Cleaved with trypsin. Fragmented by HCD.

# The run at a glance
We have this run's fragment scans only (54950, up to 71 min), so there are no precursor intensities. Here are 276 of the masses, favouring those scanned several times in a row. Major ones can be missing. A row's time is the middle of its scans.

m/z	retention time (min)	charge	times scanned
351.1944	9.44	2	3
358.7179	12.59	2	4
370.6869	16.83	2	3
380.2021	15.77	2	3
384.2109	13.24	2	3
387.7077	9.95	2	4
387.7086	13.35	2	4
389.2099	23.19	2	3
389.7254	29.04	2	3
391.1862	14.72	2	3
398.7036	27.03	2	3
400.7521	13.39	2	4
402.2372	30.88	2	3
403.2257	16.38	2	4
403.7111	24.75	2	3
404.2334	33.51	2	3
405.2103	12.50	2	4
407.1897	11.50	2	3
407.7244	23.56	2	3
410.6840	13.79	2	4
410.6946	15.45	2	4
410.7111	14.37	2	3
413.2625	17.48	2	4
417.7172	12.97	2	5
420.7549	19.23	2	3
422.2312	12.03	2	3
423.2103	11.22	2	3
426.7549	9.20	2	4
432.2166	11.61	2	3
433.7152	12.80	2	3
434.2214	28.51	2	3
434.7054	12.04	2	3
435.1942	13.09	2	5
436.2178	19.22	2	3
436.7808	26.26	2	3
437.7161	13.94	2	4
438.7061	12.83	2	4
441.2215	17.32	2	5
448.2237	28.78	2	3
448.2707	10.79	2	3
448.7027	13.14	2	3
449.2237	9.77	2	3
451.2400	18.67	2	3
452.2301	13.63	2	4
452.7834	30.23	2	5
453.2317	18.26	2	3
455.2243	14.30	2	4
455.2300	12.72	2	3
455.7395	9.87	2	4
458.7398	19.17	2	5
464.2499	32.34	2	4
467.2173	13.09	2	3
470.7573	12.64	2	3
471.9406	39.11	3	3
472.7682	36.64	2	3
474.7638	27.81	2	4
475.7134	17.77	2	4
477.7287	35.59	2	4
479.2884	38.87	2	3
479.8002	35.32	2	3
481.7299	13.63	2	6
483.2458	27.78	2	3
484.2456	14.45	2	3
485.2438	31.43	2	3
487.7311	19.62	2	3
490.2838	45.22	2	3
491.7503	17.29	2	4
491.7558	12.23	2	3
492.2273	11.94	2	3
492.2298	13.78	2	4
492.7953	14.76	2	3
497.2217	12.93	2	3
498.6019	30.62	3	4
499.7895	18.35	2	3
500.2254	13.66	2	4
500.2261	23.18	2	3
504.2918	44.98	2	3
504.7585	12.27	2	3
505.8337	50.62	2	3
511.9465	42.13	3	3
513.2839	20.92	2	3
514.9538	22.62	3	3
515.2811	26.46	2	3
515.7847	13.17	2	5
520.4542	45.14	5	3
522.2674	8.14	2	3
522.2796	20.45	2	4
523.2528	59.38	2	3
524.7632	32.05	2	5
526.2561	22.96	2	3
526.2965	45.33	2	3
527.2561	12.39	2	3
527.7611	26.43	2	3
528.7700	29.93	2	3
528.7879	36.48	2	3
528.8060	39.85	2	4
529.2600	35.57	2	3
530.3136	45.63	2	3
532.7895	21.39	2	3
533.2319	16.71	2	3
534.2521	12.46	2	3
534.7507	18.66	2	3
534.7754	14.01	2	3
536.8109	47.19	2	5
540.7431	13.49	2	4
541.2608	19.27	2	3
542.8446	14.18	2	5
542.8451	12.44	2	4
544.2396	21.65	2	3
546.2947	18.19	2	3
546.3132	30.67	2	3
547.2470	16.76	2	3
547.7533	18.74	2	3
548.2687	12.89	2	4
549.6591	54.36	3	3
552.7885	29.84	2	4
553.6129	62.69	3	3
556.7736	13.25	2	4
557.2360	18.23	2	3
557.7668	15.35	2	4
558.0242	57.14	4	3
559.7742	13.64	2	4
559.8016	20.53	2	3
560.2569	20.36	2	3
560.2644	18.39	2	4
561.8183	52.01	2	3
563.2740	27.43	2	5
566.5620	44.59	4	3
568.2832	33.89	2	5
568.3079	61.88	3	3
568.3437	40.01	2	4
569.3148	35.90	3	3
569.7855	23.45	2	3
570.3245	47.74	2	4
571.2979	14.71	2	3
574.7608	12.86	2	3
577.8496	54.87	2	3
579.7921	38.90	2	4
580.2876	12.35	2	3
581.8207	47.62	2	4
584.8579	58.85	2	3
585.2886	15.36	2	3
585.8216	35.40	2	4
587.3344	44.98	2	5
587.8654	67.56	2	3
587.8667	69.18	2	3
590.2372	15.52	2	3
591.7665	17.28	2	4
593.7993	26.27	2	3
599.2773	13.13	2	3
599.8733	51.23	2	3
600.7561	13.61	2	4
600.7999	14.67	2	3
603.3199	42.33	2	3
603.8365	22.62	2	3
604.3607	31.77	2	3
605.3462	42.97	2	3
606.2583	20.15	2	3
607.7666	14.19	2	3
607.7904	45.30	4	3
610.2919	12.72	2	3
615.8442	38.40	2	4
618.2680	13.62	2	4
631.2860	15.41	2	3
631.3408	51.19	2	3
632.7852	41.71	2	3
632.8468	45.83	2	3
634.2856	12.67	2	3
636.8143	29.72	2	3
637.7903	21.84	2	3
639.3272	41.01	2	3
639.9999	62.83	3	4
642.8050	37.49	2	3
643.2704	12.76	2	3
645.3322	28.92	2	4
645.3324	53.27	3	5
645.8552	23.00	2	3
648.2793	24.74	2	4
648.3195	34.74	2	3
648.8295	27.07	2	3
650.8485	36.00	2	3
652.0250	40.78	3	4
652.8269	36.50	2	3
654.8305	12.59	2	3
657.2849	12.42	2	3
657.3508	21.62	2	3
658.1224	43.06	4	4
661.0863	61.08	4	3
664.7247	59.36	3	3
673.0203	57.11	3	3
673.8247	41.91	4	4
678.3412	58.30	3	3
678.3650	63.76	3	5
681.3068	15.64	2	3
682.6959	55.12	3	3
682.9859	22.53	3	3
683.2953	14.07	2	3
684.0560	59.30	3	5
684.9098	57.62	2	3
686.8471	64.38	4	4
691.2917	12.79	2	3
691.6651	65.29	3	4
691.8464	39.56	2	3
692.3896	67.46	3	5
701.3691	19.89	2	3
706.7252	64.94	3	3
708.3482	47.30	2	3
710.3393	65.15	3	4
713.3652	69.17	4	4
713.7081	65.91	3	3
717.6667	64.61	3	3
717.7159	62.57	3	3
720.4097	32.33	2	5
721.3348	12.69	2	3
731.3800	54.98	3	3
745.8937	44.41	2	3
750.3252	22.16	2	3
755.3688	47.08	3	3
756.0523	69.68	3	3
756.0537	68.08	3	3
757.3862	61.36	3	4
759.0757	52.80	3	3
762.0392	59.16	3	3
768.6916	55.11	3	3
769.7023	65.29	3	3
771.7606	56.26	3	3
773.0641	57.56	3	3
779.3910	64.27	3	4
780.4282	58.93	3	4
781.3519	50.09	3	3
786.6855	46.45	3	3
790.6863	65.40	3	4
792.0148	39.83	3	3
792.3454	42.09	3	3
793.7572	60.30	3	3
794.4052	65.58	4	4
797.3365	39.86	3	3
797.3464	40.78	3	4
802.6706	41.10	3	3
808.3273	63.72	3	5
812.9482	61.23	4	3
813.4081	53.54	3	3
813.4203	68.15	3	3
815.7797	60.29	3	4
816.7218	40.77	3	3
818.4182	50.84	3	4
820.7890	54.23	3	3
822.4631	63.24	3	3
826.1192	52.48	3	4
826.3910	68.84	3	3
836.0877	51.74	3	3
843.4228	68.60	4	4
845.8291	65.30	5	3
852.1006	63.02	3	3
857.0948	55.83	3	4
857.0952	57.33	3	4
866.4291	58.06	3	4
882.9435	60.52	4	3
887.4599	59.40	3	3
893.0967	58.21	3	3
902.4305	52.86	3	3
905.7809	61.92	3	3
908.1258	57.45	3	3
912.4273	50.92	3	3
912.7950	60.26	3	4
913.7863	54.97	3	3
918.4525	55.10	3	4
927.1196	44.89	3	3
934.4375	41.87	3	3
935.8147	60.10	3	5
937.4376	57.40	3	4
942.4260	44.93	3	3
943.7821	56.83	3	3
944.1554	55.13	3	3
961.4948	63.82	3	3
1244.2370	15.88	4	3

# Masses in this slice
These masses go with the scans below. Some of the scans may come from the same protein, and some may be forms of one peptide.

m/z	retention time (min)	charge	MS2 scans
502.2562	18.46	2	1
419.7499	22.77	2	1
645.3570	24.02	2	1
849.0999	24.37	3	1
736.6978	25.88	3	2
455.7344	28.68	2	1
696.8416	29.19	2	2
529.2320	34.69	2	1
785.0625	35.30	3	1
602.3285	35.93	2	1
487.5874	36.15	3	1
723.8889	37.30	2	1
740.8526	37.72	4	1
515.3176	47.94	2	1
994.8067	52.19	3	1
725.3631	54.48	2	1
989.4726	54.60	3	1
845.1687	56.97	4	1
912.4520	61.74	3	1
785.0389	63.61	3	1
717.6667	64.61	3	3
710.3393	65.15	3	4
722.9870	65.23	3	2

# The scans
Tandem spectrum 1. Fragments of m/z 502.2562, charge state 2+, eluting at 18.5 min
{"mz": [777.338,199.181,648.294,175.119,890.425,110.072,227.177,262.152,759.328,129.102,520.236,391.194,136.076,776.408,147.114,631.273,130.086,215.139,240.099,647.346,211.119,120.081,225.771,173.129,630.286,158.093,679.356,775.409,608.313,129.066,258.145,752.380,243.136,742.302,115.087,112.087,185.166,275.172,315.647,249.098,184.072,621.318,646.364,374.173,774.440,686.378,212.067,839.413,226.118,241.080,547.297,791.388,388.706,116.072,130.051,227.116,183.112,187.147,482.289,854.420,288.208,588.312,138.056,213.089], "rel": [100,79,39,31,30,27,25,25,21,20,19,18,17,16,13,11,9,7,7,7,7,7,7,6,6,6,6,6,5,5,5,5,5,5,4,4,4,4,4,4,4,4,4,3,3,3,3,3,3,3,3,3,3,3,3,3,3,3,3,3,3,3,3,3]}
First choice: LLEQEESR (prob. 99%)
Labelled peaks:
y6	777.338
a2	199.181
y5	648.294
y1	175.119
y7	890.425
b2	227.177
y2	262.152
y6-H2O	759.328
y4	520.236
y3	391.194
y5-NH3	631.273
int(LE-CO)	215.139
y5-H2O	630.286
y1-NH3	158.093
int(LE)	243.136
immonium R-NH3	112.087
y5-H2O 2+	315.647

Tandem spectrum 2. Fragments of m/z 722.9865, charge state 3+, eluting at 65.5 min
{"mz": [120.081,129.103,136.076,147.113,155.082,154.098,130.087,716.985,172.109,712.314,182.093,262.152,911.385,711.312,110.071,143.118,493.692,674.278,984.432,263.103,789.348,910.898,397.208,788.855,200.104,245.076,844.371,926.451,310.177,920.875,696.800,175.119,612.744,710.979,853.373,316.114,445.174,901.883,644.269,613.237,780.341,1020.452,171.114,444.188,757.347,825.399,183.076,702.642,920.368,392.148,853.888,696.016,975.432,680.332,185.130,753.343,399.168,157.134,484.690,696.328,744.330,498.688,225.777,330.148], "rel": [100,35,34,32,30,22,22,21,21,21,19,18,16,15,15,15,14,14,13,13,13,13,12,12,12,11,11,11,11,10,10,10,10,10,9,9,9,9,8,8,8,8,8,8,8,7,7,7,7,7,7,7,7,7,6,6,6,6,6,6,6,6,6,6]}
First choice: QAFDEAIAELDTLGEESYK and a potassium ion in place of a proton (+37.956 Da), position not fixed by the fragments (prob. 90%)
Labelled peaks:
immonium F	120.081
y1-H2O	129.103
immonium Y	136.076
y1	147.113
y1-NH3	130.087
p-H2O 3+	716.985
a2	172.109
y6	712.314
b2-H2O	182.093
int(LG-CO)	143.118
y17 2+	984.432
int(FD)	263.103
y16 2+	910.898
y3	397.208
y14 2+	788.855
b2	200.104
int(DE)	245.076
y15-H2O 2+	844.371
y8	926.451
y2	310.177
y12 2+	696.800
y15 2+	853.373
int(DEA)	316.114
b4-NH3	445.174
y16-H2O 2+	901.883
b6-H2O	644.269
y14-NH3 2+	780.341
int(LG)	171.114
b4-H2O	444.188
b7-H2O	757.347
y7	825.399
b2-NH3	183.076
int(FDE)	392.148
b9	975.432
int(AI)	185.130
y13 2+	753.343
int(AI-CO)	157.134
y13-H2O 2+	744.330
b3-NH3	330.148

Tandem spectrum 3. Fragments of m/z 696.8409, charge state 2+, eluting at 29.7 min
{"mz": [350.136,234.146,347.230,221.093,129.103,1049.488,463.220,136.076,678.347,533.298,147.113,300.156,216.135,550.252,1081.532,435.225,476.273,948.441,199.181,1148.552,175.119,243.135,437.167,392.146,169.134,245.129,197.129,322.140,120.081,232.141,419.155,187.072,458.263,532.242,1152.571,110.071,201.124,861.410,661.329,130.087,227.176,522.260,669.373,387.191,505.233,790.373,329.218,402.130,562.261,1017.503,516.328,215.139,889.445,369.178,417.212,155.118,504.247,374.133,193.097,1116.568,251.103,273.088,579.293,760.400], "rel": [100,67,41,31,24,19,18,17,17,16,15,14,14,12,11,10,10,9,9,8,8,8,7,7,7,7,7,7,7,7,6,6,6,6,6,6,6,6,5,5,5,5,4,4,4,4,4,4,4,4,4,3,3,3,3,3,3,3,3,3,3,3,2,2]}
First choice: FPVTSAEVSQDGR (prob. 90%)
Labelled peaks:
y10	1049.488
y9	948.441
y11	1148.552
y1	175.119
b2	245.129
immonium F	120.081
y2	232.141
y8	861.410
y6	661.329
y7	790.373
y5	562.261

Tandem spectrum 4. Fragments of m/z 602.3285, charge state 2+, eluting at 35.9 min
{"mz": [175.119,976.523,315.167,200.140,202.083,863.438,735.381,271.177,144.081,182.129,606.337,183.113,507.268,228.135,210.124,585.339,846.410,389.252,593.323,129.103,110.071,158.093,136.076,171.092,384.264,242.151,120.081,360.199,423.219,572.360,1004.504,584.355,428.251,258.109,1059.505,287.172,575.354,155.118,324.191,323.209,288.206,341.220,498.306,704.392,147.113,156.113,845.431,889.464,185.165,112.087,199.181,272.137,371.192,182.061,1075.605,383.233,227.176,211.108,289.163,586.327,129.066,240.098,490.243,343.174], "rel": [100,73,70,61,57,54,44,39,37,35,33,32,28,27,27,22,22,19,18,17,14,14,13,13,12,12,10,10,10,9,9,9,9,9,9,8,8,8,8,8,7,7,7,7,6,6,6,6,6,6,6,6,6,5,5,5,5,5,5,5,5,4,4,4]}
First choice: QVIQEVFANR (prob. 99%)
Labelled peaks:
y1	175.119
y8	976.523
a2	200.140
y7	863.438
y6	735.381
y5	606.337
y4	507.268
b2	228.135
b2-H2O	210.124
y7-NH3	846.410
p-H2O 2+	593.323
y1-NH3	158.093
int(IQ)	242.151
immonium F	120.081
y3	360.199
y7-H2O 2+	423.219
int(QE)	258.109
b3-NH3	324.191
b3-H2O	323.209
b3	341.220
y7-H2O	845.431
immonium R-NH3	112.087
y2-NH3	272.137
int(IQE)	371.192
b2-NH3	211.108
y2	289.163
int(QE-H2O)	240.098
y4-NH3	490.243
y3-NH3	343.174

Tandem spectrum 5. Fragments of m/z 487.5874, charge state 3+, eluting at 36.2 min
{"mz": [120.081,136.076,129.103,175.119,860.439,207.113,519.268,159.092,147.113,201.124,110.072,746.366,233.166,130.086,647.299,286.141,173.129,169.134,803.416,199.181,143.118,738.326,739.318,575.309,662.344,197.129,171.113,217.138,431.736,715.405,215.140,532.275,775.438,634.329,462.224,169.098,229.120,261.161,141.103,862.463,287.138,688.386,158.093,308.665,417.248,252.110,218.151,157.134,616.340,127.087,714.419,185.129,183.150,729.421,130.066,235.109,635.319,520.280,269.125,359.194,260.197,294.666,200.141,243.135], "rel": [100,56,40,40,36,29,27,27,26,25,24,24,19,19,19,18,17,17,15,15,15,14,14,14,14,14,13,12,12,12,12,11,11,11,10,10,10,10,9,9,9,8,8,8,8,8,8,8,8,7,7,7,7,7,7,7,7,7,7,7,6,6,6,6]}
First choice: NHGPIPVVDDIER (prob. 99%)
Labelled peaks:
y1	175.119
b5	519.268
immonium H	110.072
y6	746.366
y5	647.299
y4	532.275
y2-NH3	287.138
y1-NH3	158.093
b6 2+	308.665
y3	417.248
b2	252.110
b12-NH3 2+	635.319
Looks chimeric with: LGDLLDEAK, 2+, precursor 487.26. Ions: y1 147.113, b2 171.113, y2 218.151, b3 286.141, y4 462.224, y5 575.309, y6 688.386, y7 803.416, y8 860.439

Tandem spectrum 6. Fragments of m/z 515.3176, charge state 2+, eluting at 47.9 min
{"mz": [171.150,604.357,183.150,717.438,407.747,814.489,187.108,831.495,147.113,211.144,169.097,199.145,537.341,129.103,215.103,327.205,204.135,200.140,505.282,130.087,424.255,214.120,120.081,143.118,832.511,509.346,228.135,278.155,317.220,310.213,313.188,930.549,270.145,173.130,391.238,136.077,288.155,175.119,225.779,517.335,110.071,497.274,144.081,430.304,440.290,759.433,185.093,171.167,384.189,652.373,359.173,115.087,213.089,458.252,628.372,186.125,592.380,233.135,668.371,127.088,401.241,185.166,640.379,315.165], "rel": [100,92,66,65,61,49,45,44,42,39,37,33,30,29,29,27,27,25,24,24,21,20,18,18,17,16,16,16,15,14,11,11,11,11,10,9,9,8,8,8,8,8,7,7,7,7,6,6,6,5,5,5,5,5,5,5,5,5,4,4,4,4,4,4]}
First choice: VVNISSLLGK (prob. 99%)
Labelled peaks:
a2	171.150
y2-NH3	187.108
y8	831.495
y1	147.113
b2	199.145
y1-H2O	129.103
int(VNI)	327.205
y2	204.135
int(NI-CO)	200.140
y1-NH3	130.087
int(VN)	214.120
int(NI)	228.135
y3	317.220
b3	313.188
int(ISS-H2O)	270.145
int(ISS)	288.155
y5	517.335
y4	430.304
y2-H2O	186.125
int(ISSL)	401.241
int(NIS)	315.165
Looks chimeric with: VDPLVNLMK, 2+, precursor 514.79. Ions: b2 215.103, y2 278.155, y3 391.238, y4 505.282, y6 717.438, y7 814.489

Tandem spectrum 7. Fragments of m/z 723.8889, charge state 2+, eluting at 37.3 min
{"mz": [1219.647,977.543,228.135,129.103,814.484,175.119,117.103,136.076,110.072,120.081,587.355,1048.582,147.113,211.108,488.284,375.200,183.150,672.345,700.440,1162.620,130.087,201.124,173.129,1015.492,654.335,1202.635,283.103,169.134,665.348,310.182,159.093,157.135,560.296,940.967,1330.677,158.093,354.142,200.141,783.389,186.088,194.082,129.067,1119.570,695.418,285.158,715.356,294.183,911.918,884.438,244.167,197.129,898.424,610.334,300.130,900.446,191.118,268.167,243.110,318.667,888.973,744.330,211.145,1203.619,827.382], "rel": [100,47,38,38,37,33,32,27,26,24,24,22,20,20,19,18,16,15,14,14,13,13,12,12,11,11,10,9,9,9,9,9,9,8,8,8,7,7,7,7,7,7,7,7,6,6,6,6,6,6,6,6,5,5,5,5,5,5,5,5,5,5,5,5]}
First choice: VQGNAYNIVIAER (prob. 99%)
Labelled peaks:
y11	1219.647
y8	977.543
b2	228.135
y7	814.484
y1	175.119
immonium Y	136.076
y5	587.355
y9	1048.582
b2-NH3	211.108
y4	488.284
y3	375.200
y6	700.440
y10	1162.620
y11-NH3	1202.635
y12-H2O 2+	665.348
y12-NH3	1330.677
y1-NH3	158.093
a2	200.141
int(QG)	186.088
b3	285.158
y11 2+	610.334
int(QGN)	300.130
int(GNA)	243.110

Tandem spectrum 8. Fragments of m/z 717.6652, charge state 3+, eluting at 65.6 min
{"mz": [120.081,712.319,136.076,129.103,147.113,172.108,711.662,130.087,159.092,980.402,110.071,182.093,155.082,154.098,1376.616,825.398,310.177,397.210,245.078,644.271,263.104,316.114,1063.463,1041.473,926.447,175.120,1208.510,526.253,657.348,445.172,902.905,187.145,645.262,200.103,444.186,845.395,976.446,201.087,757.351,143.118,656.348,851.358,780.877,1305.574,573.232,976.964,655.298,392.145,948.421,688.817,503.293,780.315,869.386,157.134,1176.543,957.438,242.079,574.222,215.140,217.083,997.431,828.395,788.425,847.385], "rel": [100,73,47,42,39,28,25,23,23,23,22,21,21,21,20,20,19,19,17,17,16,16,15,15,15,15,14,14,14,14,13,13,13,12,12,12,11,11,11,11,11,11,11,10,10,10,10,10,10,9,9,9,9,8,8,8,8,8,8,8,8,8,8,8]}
Against scan 2, this peptide measures about 15.96 Da lighter. Recurring here: that scan's b2, y1, y2, y3, y6, y7 and y8. Shifted by that mass, divided by the ion's charge: scan 2's y12 2+ to 688.817, y14 2+ to 780.877, y15 2+ to 845.395, y16 2+ to 902.905, y17 2+ to 976.446.
First choice: QAFDEAIAELDTLGEESYK and a sodium ion in place of a proton (+21.982 Da), position not fixed by the fragments (prob. 90%)
Labelled peaks:
immonium F	120.081
y6	712.319
immonium Y	136.076
y1-H2O	129.103
y1	147.113
a2	172.108
p-H2O 3+	711.662
y1-NH3	130.087
b2-H2O	182.093
y12	1376.616
y7	825.398
y2	310.177
y3	397.210
int(DE)	245.078
b6-H2O	644.271
int(FD)	263.104
int(DEA)	316.114
y9	1063.463
y8	926.447
b11-NH3	1208.510
y4	526.253
b4-NH3	445.172
y16 2+	902.905
int(TL-CO)	187.145
b6-NH3	645.262
b2	200.103
b4-H2O	444.186
y15 2+	845.395
y17 2+	976.446
int(EA)	201.087
b7-H2O	757.351
y14 2+	780.877
y11	1305.574
b5-H2O	573.232
y5	655.298
int(FDE)	392.145
y12 2+	688.817
y10	1176.543
b9-H2O	957.438
b5-NH3	574.222
int(TL)	215.140
int(ES)	217.083
b8-H2O	828.395

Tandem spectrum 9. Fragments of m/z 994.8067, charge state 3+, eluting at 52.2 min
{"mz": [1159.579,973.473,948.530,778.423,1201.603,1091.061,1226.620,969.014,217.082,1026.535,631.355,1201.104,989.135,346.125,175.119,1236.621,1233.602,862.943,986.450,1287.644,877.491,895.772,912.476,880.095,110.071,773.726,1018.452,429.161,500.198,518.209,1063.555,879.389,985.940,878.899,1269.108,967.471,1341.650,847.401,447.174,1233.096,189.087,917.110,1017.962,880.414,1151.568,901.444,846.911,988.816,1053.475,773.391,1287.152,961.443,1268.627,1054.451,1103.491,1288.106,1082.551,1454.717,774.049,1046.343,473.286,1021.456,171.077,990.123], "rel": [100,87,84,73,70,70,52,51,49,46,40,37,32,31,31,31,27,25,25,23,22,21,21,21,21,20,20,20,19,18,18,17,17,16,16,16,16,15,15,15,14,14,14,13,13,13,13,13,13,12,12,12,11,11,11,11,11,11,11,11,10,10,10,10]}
First choice: TDETAM[Oxidation]HEDLVNRLDYDAVFGTALNR (prob. 90%)
Labelled peaks:
y20 2+	1159.579
p-CH4SO 3+	973.473
y9	948.530
y7	778.423
y21-CH4SO 2+ iso1	1201.603
y19 2+	1091.061
y11	1226.620
y17 2+	969.014
b2	217.082
y18 2+	1026.535
y6	631.355
y21-CH4SO 2+	1201.104
p-NH3 3+	989.135
b3	346.125
y1	175.119
y22-CH4SO 2+	1236.621
y21 2+ iso1	1233.602
y15 2+	862.943
y8	877.491
y16 2+	912.476
immonium H	110.071
b4-H2O	429.161
b5-H2O	500.198
b5	518.209
y10	1063.555
b15 2+	878.899
y12	1341.650
b4	447.174
y21 2+	1233.096
a2	189.087
y22 2+	1268.627
y19-NH3 2+	1082.551
y13	1454.717
y4	473.286

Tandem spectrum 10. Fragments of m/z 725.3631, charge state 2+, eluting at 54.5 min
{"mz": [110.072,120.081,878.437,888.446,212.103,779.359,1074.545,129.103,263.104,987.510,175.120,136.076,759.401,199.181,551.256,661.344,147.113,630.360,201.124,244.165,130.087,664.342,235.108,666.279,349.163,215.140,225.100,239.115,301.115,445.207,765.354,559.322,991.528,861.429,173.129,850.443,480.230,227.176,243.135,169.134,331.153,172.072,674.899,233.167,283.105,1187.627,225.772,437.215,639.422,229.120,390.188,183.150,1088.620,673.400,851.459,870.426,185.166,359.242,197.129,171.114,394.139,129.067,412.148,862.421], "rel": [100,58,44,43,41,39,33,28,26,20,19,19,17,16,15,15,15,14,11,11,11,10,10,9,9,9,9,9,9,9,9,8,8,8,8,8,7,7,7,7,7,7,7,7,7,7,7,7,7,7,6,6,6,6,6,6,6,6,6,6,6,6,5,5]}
First choice: FDLSVEEAAELAR (prob. 99%)
Labelled peaks:
immonium F	120.081
y8	888.446
y10	1074.545
b2	263.104
y9	987.510
y1	175.120
y7	759.401
y6	630.360
a2	235.108
b4-H2O	445.207
y5	559.322
y11	1187.627
y8-H2O	870.426
y3	359.242

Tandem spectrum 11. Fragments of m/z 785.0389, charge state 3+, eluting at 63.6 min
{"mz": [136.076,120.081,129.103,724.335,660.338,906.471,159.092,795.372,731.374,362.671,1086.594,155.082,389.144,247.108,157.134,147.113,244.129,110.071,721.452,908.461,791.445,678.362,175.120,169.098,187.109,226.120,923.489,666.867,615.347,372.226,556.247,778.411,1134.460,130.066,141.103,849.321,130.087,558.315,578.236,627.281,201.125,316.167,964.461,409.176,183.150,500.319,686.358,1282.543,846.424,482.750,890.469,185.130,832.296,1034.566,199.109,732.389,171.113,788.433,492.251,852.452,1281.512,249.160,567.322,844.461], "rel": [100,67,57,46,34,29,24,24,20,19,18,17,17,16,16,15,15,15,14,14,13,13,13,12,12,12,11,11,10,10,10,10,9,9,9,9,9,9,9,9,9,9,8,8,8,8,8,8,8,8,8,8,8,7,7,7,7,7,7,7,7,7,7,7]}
First choice: QYNLDNTLDGFYIAPAFM[Oxidation]DK at M+1 (prob. 75%); or QYNLDN[Deamidated]TLDGFYIAPAFM[Oxidation]DK (prob. 5%)
Labelled peaks, assuming the first:
immonium Y	136.076
immonium F	120.081
y1-H2O	129.103
y6	724.335
y6-CH4SO	660.338
y7	795.372
y7-CH4SO	731.374
y6 2+	362.671
b3-NH3	389.144
y1	147.113
y2-H2O	244.129
y8	908.461
y4	556.247
y1-NH3	130.087
y5	627.281
int(PAF)	316.167
y3	409.176
y8-CH4SO	844.461

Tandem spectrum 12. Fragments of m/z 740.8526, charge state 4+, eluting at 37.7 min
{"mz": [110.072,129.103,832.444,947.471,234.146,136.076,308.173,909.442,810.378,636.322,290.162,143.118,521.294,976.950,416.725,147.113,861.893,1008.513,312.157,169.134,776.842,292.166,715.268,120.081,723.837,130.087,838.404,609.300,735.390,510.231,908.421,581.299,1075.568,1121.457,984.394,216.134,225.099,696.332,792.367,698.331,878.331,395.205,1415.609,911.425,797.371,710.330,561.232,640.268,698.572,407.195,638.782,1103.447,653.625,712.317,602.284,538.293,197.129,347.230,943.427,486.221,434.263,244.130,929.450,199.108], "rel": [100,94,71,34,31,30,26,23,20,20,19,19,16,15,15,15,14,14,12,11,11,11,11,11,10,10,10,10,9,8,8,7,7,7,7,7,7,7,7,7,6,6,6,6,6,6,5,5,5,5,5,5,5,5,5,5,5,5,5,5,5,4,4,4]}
First choice: GIHSDVSNVVHGDEFEYKDPVDSSISK (prob. 99%)
Labelled peaks:
immonium H	110.072
y1-H2O	129.103
y8	832.444
y9	947.471
y2	234.146
immonium Y	136.076
b3	308.173
b9	909.442
b8	810.378
y6	636.322
b3-H2O	290.162
a2	143.118
y5	521.294
y17 2+	976.950
y8 2+	416.725
y1	147.113
b16 2+	861.893
b10	1008.513
int(DPV)	312.157
int(PV-CO)	169.134
int(YK)	292.166
immonium F	120.081
b14 2+	723.837
y1-NH3	130.087
b6	609.300
y7	735.390
b5	510.231
y16 2+	908.421
y10	1075.568
y2-H2O	216.134
int(HS)	225.099
b7	696.332
b8-H2O	792.367
y25 4+	698.331
b4	395.205
b15 2+	797.371
b19 3+	710.330
int(YKD)	407.195
int(PV)	197.129
y3	347.230
b17 2+	943.427
int(PVDSS)	486.221
y4	434.263
int(KD)	244.130

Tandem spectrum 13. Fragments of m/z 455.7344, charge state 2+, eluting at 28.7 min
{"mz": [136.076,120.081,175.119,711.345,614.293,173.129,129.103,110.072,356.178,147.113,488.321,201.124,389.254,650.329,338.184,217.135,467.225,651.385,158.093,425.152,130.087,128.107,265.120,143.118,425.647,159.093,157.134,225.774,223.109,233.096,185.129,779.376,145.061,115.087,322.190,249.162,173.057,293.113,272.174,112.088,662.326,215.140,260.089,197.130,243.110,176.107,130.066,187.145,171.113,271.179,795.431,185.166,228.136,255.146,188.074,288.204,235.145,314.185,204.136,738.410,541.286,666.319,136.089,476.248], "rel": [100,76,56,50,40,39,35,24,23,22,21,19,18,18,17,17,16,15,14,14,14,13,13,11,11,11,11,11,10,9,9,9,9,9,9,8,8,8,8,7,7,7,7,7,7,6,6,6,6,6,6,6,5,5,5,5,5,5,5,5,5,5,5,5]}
First choice: DGSYVTIR (prob. 99%)
Labelled peaks:
immonium Y	136.076
y1	175.119
y4	488.321
y3	389.254
y5	651.385
y1-NH3	158.093
a2	145.061
b2	173.057
immonium R-NH3	112.088
b3	260.089
y2-NH3	271.179
y7	795.431
y2	288.204
y6	738.410

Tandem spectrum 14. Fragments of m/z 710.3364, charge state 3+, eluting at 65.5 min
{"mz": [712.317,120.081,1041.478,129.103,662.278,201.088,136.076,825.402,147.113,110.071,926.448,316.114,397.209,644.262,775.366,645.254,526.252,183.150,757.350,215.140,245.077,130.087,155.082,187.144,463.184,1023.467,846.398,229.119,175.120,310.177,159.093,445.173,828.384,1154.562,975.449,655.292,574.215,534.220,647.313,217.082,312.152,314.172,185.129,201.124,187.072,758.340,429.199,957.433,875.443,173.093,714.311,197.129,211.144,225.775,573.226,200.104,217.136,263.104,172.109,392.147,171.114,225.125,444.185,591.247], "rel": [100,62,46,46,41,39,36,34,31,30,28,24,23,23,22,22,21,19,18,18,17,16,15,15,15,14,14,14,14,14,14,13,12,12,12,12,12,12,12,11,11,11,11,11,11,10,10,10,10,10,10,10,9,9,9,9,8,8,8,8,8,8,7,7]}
Relative to scan 8, the neutral mass is about 21.99 Da lighter. The peaks in common include that scan's y1, y2, y3, y4, y5, y6, y7 and y8. Shifted by that mass: that scan's y9 to 1041.478, y10 to 1154.562.
First choice: QAFDEAIAELDTLGEESYK (prob. 99%)
Labelled peaks:
y6	712.317
immonium F	120.081
y9	1041.478
y1-H2O	129.103
b6	662.278
int(EA)	201.088
immonium Y	136.076
y7	825.402
y1	147.113
y8	926.448
int(DEA)	316.114
y3	397.209
b6-H2O	644.262
b7	775.366
b6-NH3	645.254
y4	526.252
b7-H2O	757.350
int(TL)	215.140
int(DE)	245.077
y1-NH3	130.087
int(TL-CO)	187.144
int(AFDE)	463.184
y9-H2O	1023.467
b8	846.398
int(LD)	229.119
y2	310.177
b4-NH3	445.173
b8-H2O	828.384
y10	1154.562
b9	975.449
y5	655.292
b5-NH3	574.215
int(DT)	217.082
int(EAI)	314.172
int(AI)	185.129
int(LD-CO)	201.124
int(GE)	187.072
b7-NH3	758.340
int(DEAI)	429.199
b9-H2O	957.433
int(EA-CO)	173.093
int(TL-H2O)	197.129
b5-H2O	573.226
b2	200.104
int(FD)	263.104
a2	172.109
int(FDE)	392.147
int(LG)	171.114
b4-H2O	444.185
b5	591.247

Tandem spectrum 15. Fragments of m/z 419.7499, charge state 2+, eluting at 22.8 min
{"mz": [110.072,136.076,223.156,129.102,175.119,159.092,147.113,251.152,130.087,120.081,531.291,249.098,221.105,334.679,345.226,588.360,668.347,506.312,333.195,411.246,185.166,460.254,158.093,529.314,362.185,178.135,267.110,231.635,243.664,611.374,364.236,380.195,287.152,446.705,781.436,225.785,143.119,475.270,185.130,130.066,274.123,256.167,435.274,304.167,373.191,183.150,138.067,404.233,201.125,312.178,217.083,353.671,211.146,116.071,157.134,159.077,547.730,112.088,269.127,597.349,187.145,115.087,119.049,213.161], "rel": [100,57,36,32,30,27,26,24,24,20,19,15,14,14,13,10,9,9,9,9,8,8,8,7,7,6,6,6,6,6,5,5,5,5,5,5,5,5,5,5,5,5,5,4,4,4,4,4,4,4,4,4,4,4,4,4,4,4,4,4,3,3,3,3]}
First choice: HILAAWK (prob. 98%)
Labelled peaks:
immonium H	110.072
a2	223.156
y1-H2O	129.102
immonium W	159.092
y1	147.113
b2	251.152
y1-NH3	130.087
y5	588.360
b5	506.312
y2	333.195
p-NH3 2+	411.246
b3	364.236
y4	475.270
int(LAA)	256.167
b4	435.274
y3	404.233

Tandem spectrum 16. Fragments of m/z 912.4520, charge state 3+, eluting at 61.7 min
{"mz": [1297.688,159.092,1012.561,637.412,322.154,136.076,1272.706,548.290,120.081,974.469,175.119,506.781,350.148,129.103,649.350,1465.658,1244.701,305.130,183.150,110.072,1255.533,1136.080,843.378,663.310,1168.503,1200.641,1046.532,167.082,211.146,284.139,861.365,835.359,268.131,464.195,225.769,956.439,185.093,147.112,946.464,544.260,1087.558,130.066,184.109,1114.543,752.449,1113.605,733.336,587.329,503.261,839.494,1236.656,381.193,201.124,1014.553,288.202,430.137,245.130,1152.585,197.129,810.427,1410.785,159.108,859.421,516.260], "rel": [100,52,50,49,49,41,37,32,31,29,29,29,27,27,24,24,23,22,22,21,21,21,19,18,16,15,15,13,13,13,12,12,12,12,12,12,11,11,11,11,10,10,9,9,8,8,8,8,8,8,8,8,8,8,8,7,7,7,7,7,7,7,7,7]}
First choice: WYNPPWYSETIPSTPYDHLVLR at M+1 (prob. 99%)
Labelled peaks:
y11	1297.688
immonium W	159.092
y8	1012.561
y5	637.412
a2	322.154
immonium Y	136.076
y9-H2O 2+	548.290
y1	175.119
y8 2+	506.781
b2	350.148
y11 2+	649.350
int(IP-CO)	183.150
immonium H	110.072
y19 2+	1136.080
y10	1200.641
int(PS-H2O)	167.082
int(IP)	211.146
int(PW)	284.139
b3	464.195
int(PS)	185.093
int(PPWY)	544.260
y18 2+	1087.558
y6	752.449
y9	1113.605
int(PPW)	381.193
y2	288.202
y12	1410.785

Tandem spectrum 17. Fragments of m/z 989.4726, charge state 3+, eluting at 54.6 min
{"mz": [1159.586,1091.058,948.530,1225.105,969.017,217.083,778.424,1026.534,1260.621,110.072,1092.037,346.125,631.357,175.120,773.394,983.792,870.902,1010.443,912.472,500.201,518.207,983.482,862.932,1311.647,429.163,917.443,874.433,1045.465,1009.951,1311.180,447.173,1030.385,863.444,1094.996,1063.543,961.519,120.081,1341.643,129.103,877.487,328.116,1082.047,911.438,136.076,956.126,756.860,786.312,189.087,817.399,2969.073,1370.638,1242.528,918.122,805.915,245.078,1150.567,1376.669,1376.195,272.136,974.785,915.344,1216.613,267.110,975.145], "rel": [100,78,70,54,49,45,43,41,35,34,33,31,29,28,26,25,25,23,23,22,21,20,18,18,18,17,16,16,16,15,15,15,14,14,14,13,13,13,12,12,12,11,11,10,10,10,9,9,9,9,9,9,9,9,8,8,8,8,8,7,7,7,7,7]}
Compared with scan 9, this peptide measures about 16.00 Da lighter. Shared peaks include scan 9's y10, y12, y15 2+, y16 2+, y17 2+, y18 2+, y19 2+ and y20 2+. Shifted by that mass, divided by the ion's charge: that scan's b15 2+ to 870.902, y21 2+ to 1225.105, y22 2+ to 1260.621.
First choice: TDETAMHEDLVNRLDYDAVFGTALNR (prob. 99%)
Labelled peaks:
y20 2+	1159.586
y19 2+	1091.058
y9	948.530
y21 2+	1225.105
y17 2+	969.017
b2	217.083
y7	778.424
y18 2+	1026.534
y22 2+	1260.621
immonium H	110.072
b3	346.125
y6	631.357
y1	175.120
p-NH3 3+	983.792
b15 2+	870.902
y16 2+	912.472
b5-H2O	500.201
b5	518.207
p-H2O 3+	983.482
y15 2+	862.932
b4-H2O	429.163
y24 3+	917.443
y23 3+	874.433
b18 2+	1045.465
b17 2+	1009.951
b4	447.173
b9	1030.385
b19 2+	1094.996
y10	1063.543
immonium F	120.081
y12	1341.643
y8	877.487
b3-H2O	328.116
y19-H2O 2+	1082.047
immonium Y	136.076
b7	786.312
a2	189.087
b11	1242.528
y14 2+	805.915
int(DE)	245.078
y20-H2O 2+	1150.567
y2-NH3	272.136
b8	915.344
int(HE)	267.110

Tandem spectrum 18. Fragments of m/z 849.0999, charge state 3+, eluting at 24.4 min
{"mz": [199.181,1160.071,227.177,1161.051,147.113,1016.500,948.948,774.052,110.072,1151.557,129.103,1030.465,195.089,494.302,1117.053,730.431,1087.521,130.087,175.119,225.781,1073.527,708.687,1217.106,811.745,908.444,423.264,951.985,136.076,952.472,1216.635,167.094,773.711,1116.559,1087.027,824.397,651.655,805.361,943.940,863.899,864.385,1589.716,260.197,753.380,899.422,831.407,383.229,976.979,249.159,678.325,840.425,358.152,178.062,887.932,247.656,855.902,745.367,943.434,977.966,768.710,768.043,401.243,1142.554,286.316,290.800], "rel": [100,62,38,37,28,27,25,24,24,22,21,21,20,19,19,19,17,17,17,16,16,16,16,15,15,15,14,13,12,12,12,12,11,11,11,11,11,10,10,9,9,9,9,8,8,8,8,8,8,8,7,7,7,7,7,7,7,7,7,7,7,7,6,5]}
First choice: IISSIEQKEESRGNEDHVAYIK (prob. 75%)
Labelled peaks:
a2	199.181
y20 2+	1160.071
b2	227.177
y1	147.113
y17 2+	1016.500
immonium H	110.072
y20-NH3 2+	1151.557
y1-H2O	129.103
y4	494.302
y19 2+ iso1	1117.053
y6	730.431
y1-NH3	130.087
b16 2+	908.444
y3	423.264
y16 2+	951.985
immonium Y	136.076
y21 2+	1216.635
y19 2+	1116.559
y2	260.197
b4-H2O	383.229
b17 2+	976.979
y4 2+	247.656
b4	401.243

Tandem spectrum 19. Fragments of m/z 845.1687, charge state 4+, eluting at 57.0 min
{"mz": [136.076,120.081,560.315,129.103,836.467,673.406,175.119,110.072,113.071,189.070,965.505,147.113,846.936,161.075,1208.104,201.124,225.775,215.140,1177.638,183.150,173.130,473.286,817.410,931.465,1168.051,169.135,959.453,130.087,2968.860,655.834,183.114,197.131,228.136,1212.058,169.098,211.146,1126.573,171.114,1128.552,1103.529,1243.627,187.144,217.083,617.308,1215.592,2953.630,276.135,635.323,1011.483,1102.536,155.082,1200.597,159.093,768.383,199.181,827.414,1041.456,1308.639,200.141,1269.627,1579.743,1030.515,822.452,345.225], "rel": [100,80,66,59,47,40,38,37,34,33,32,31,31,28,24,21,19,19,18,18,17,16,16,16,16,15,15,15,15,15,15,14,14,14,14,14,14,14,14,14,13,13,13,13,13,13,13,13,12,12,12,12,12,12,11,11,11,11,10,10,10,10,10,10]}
First choice: GMVDTLFQAPTGTGTHHAVLQSYEYISQGLR (prob. 90%)
Labelled peaks:
immonium Y	136.076
immonium F	120.081
y5	560.315
y7	836.467
y6	673.406
y1	175.119
immonium H	110.072
b2	189.070
y8	965.505
a2	161.075
y22 2+	1208.104
int(IS)	201.124
int(TL)	215.140
int(IS-CO)	173.130
y4	473.286
int(IS-H2O)	183.114
int(TL-H2O)	197.131
int(AP)	169.098
int(AV)	171.114
y9	1128.552
y23 2+	1243.627
int(TL-CO)	187.144
int(DT)	217.083
b6	617.308
y10	1215.592
int(FQ)	276.135
y3	345.225

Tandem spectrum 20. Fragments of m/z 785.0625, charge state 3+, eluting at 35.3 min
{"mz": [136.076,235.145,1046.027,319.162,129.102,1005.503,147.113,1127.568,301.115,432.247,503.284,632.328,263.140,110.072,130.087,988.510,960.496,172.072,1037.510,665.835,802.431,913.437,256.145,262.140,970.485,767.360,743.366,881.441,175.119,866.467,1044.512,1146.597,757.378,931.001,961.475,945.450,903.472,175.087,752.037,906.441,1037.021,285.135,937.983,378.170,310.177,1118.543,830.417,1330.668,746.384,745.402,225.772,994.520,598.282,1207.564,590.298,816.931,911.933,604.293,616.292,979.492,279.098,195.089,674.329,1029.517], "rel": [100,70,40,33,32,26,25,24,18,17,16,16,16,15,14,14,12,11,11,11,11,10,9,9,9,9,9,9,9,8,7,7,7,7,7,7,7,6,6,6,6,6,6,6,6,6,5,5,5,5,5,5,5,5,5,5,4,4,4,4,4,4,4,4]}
First choice: VYDDEVRKW[Oxidation]VSGTGIEAIGDK (prob. 90%)
Labelled peaks:
immonium Y	136.076
a2	235.145
y19 2+	1046.027
y3	319.162
y1-H2O	129.102
b8	1005.503
y1	147.113
y20 2+	1127.568
y4	432.247
y5	503.284
y6	632.328
b2	263.140
y1-NH3	130.087
y18 2+	988.510
y10	960.496
b19-H2O 2+	1037.510
y13-H2O 2+	665.835
y8	802.431
y2	262.140
b13-H2O 2+	767.360
y16 2+	866.467
y12	1146.597
y17 2+	931.001
b17 2+	961.475
y9	903.472
y20 3+	752.037
y19-H2O 2+	1037.021
b3	378.170
y20-H2O 2+	1118.543
y13-H2O	1330.668
y7	745.402
b9	1207.564
y15 2+	816.931
b9 2+	604.293
y18-H2O 2+	979.492
int(YD)	279.098
y11-H2O	1029.517

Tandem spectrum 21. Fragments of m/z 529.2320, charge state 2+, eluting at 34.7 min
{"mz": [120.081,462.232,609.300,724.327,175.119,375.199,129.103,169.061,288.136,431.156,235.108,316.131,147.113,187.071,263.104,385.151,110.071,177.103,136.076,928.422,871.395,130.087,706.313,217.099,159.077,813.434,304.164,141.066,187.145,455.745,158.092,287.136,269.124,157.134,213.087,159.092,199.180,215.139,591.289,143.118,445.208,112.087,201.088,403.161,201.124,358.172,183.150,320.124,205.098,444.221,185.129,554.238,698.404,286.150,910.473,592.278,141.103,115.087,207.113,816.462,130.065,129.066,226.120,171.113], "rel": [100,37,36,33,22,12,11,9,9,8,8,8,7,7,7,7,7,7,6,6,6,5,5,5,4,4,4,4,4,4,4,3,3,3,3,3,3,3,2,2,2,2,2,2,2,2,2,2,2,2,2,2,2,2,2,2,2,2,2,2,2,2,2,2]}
First choice: EGFDFSAER (prob. 99%)
Labelled peaks:
immonium F	120.081
y4	462.232
y5	609.300
y6	724.327
y1	175.119
y3	375.199
b2-H2O	169.061
b4-H2O	431.156
int(FS)	235.108
b3-H2O	316.131
b2	187.071
int(FD)	263.104
int(GF-CO)	177.103
y8	928.422
y7	871.395
y6-H2O	706.313
int(FS-H2O)	217.099
a2	159.077
y2	304.164
y1-NH3	158.092
y2-NH3	287.136
y5-H2O	591.289
y4-NH3	445.208
immonium R-NH3	112.087
int(AE)	201.088
y3-NH3	358.172
int(GFD)	320.124
int(GF)	205.098
y4-H2O	444.221
y2-H2O	286.150
y5-NH3	592.278
int(FS-CO)	207.113

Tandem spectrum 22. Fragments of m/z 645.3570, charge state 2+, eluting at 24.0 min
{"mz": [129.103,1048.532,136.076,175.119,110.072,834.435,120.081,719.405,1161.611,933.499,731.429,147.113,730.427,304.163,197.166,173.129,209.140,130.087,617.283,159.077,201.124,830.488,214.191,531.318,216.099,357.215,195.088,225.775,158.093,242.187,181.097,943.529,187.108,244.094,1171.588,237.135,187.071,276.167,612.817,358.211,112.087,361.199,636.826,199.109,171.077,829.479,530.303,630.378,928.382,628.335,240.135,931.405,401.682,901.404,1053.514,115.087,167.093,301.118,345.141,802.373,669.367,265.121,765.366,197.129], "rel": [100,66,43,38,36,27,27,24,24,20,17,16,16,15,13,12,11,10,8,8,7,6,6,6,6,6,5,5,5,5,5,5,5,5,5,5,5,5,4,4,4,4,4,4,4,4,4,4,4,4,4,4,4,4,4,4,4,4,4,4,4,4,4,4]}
First choice: KIDVDSTGVVTR (prob. 99%)
Labelled peaks:
y10	1048.532
y1	175.119
y8	834.435
y7	719.405
y11	1161.611
y9	933.499
a2	214.191
y5	531.318
b3	357.215
y1-NH3	158.093
b2	242.187
y2	276.167
y3-NH3	358.211
immonium R-NH3	112.087

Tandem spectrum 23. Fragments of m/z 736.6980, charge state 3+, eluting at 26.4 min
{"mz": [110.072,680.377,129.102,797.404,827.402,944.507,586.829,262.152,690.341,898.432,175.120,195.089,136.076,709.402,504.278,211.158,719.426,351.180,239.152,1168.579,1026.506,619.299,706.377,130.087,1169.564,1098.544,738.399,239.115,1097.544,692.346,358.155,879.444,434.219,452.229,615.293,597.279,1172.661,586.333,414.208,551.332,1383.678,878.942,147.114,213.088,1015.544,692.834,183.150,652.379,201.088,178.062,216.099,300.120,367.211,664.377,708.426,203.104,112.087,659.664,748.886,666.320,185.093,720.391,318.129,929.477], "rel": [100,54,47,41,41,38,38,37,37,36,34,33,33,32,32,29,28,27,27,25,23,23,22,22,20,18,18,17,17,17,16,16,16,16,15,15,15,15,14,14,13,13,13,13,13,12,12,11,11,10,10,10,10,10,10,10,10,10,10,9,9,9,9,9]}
First choice: VNHTYPLSQAAQAHADLESR (prob. 99%)
Labelled peaks:
immonium H	110.072
y15 2+	797.404
y7	827.402
y2	262.152
y6	690.341
y8	898.432
y1	175.120
immonium Y	136.076
y4	504.278
b3	351.180
y11	1168.579
y9	1026.506
y5	619.299
y10 iso1	1098.544
int(HT)	239.115
y10	1097.544
y13 2+	692.346
y16 2+ iso1	879.444
b4-H2O	434.219
b4	452.229
b5	615.293
b5-H2O	597.279
y7 2+	414.208
y13	1383.678
y16 2+	878.942
int(SQ)	216.099
immonium R-NH3	112.087
y14 2+	748.886
y17 2+	929.477

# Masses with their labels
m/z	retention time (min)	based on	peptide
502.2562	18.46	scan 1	LLEQEESR
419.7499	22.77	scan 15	HILAAWK
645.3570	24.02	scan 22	KIDVDSTGVVTR
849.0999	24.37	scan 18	IISSIEQKEESRGNEDHVAYIK (uncertain)
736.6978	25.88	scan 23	VNHTYPLSQAAQAHADLESR
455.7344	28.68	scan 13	DGSYVTIR
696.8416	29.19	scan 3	FPVTSAEVSQDGR
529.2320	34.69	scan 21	EGFDFSAER
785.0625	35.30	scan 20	VYDDEVRKW[Oxidation]VSGTGIEAIGDK
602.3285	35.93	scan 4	QVIQEVFANR
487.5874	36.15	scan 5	NHGPIPVVDDIER
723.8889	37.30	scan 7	VQGNAYNIVIAER
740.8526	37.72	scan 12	GIHSDVSNVVHGDEFEYKDPVDSSISK
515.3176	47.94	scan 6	VVNISSLLGK
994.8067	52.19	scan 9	TDETAM[Oxidation]HEDLVNRLDYDAVFGTALNR
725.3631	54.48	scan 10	FDLSVEEAAELAR
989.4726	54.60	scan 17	TDETAMHEDLVNRLDYDAVFGTALNR
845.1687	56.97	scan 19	GMVDTLFQAPTGTGTHHAVLQSYEYISQGLR
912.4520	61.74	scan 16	WYNPPWYSETIPSTPYDHLVLR at M+1
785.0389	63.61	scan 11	QYNLDNTLDGFYIAPAFM[Oxidation]DK at M+1 (uncertain)
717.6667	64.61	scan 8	QAFDEAIAELDTLGEESYK plus a sodium ion in place of a proton (+21.982 Da), site not determined
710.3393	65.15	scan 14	QAFDEAIAELDTLGEESYK
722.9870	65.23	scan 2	QAFDEAIAELDTLGEESYK + a potassium ion in place of a proton (+37.956 Da) (site open)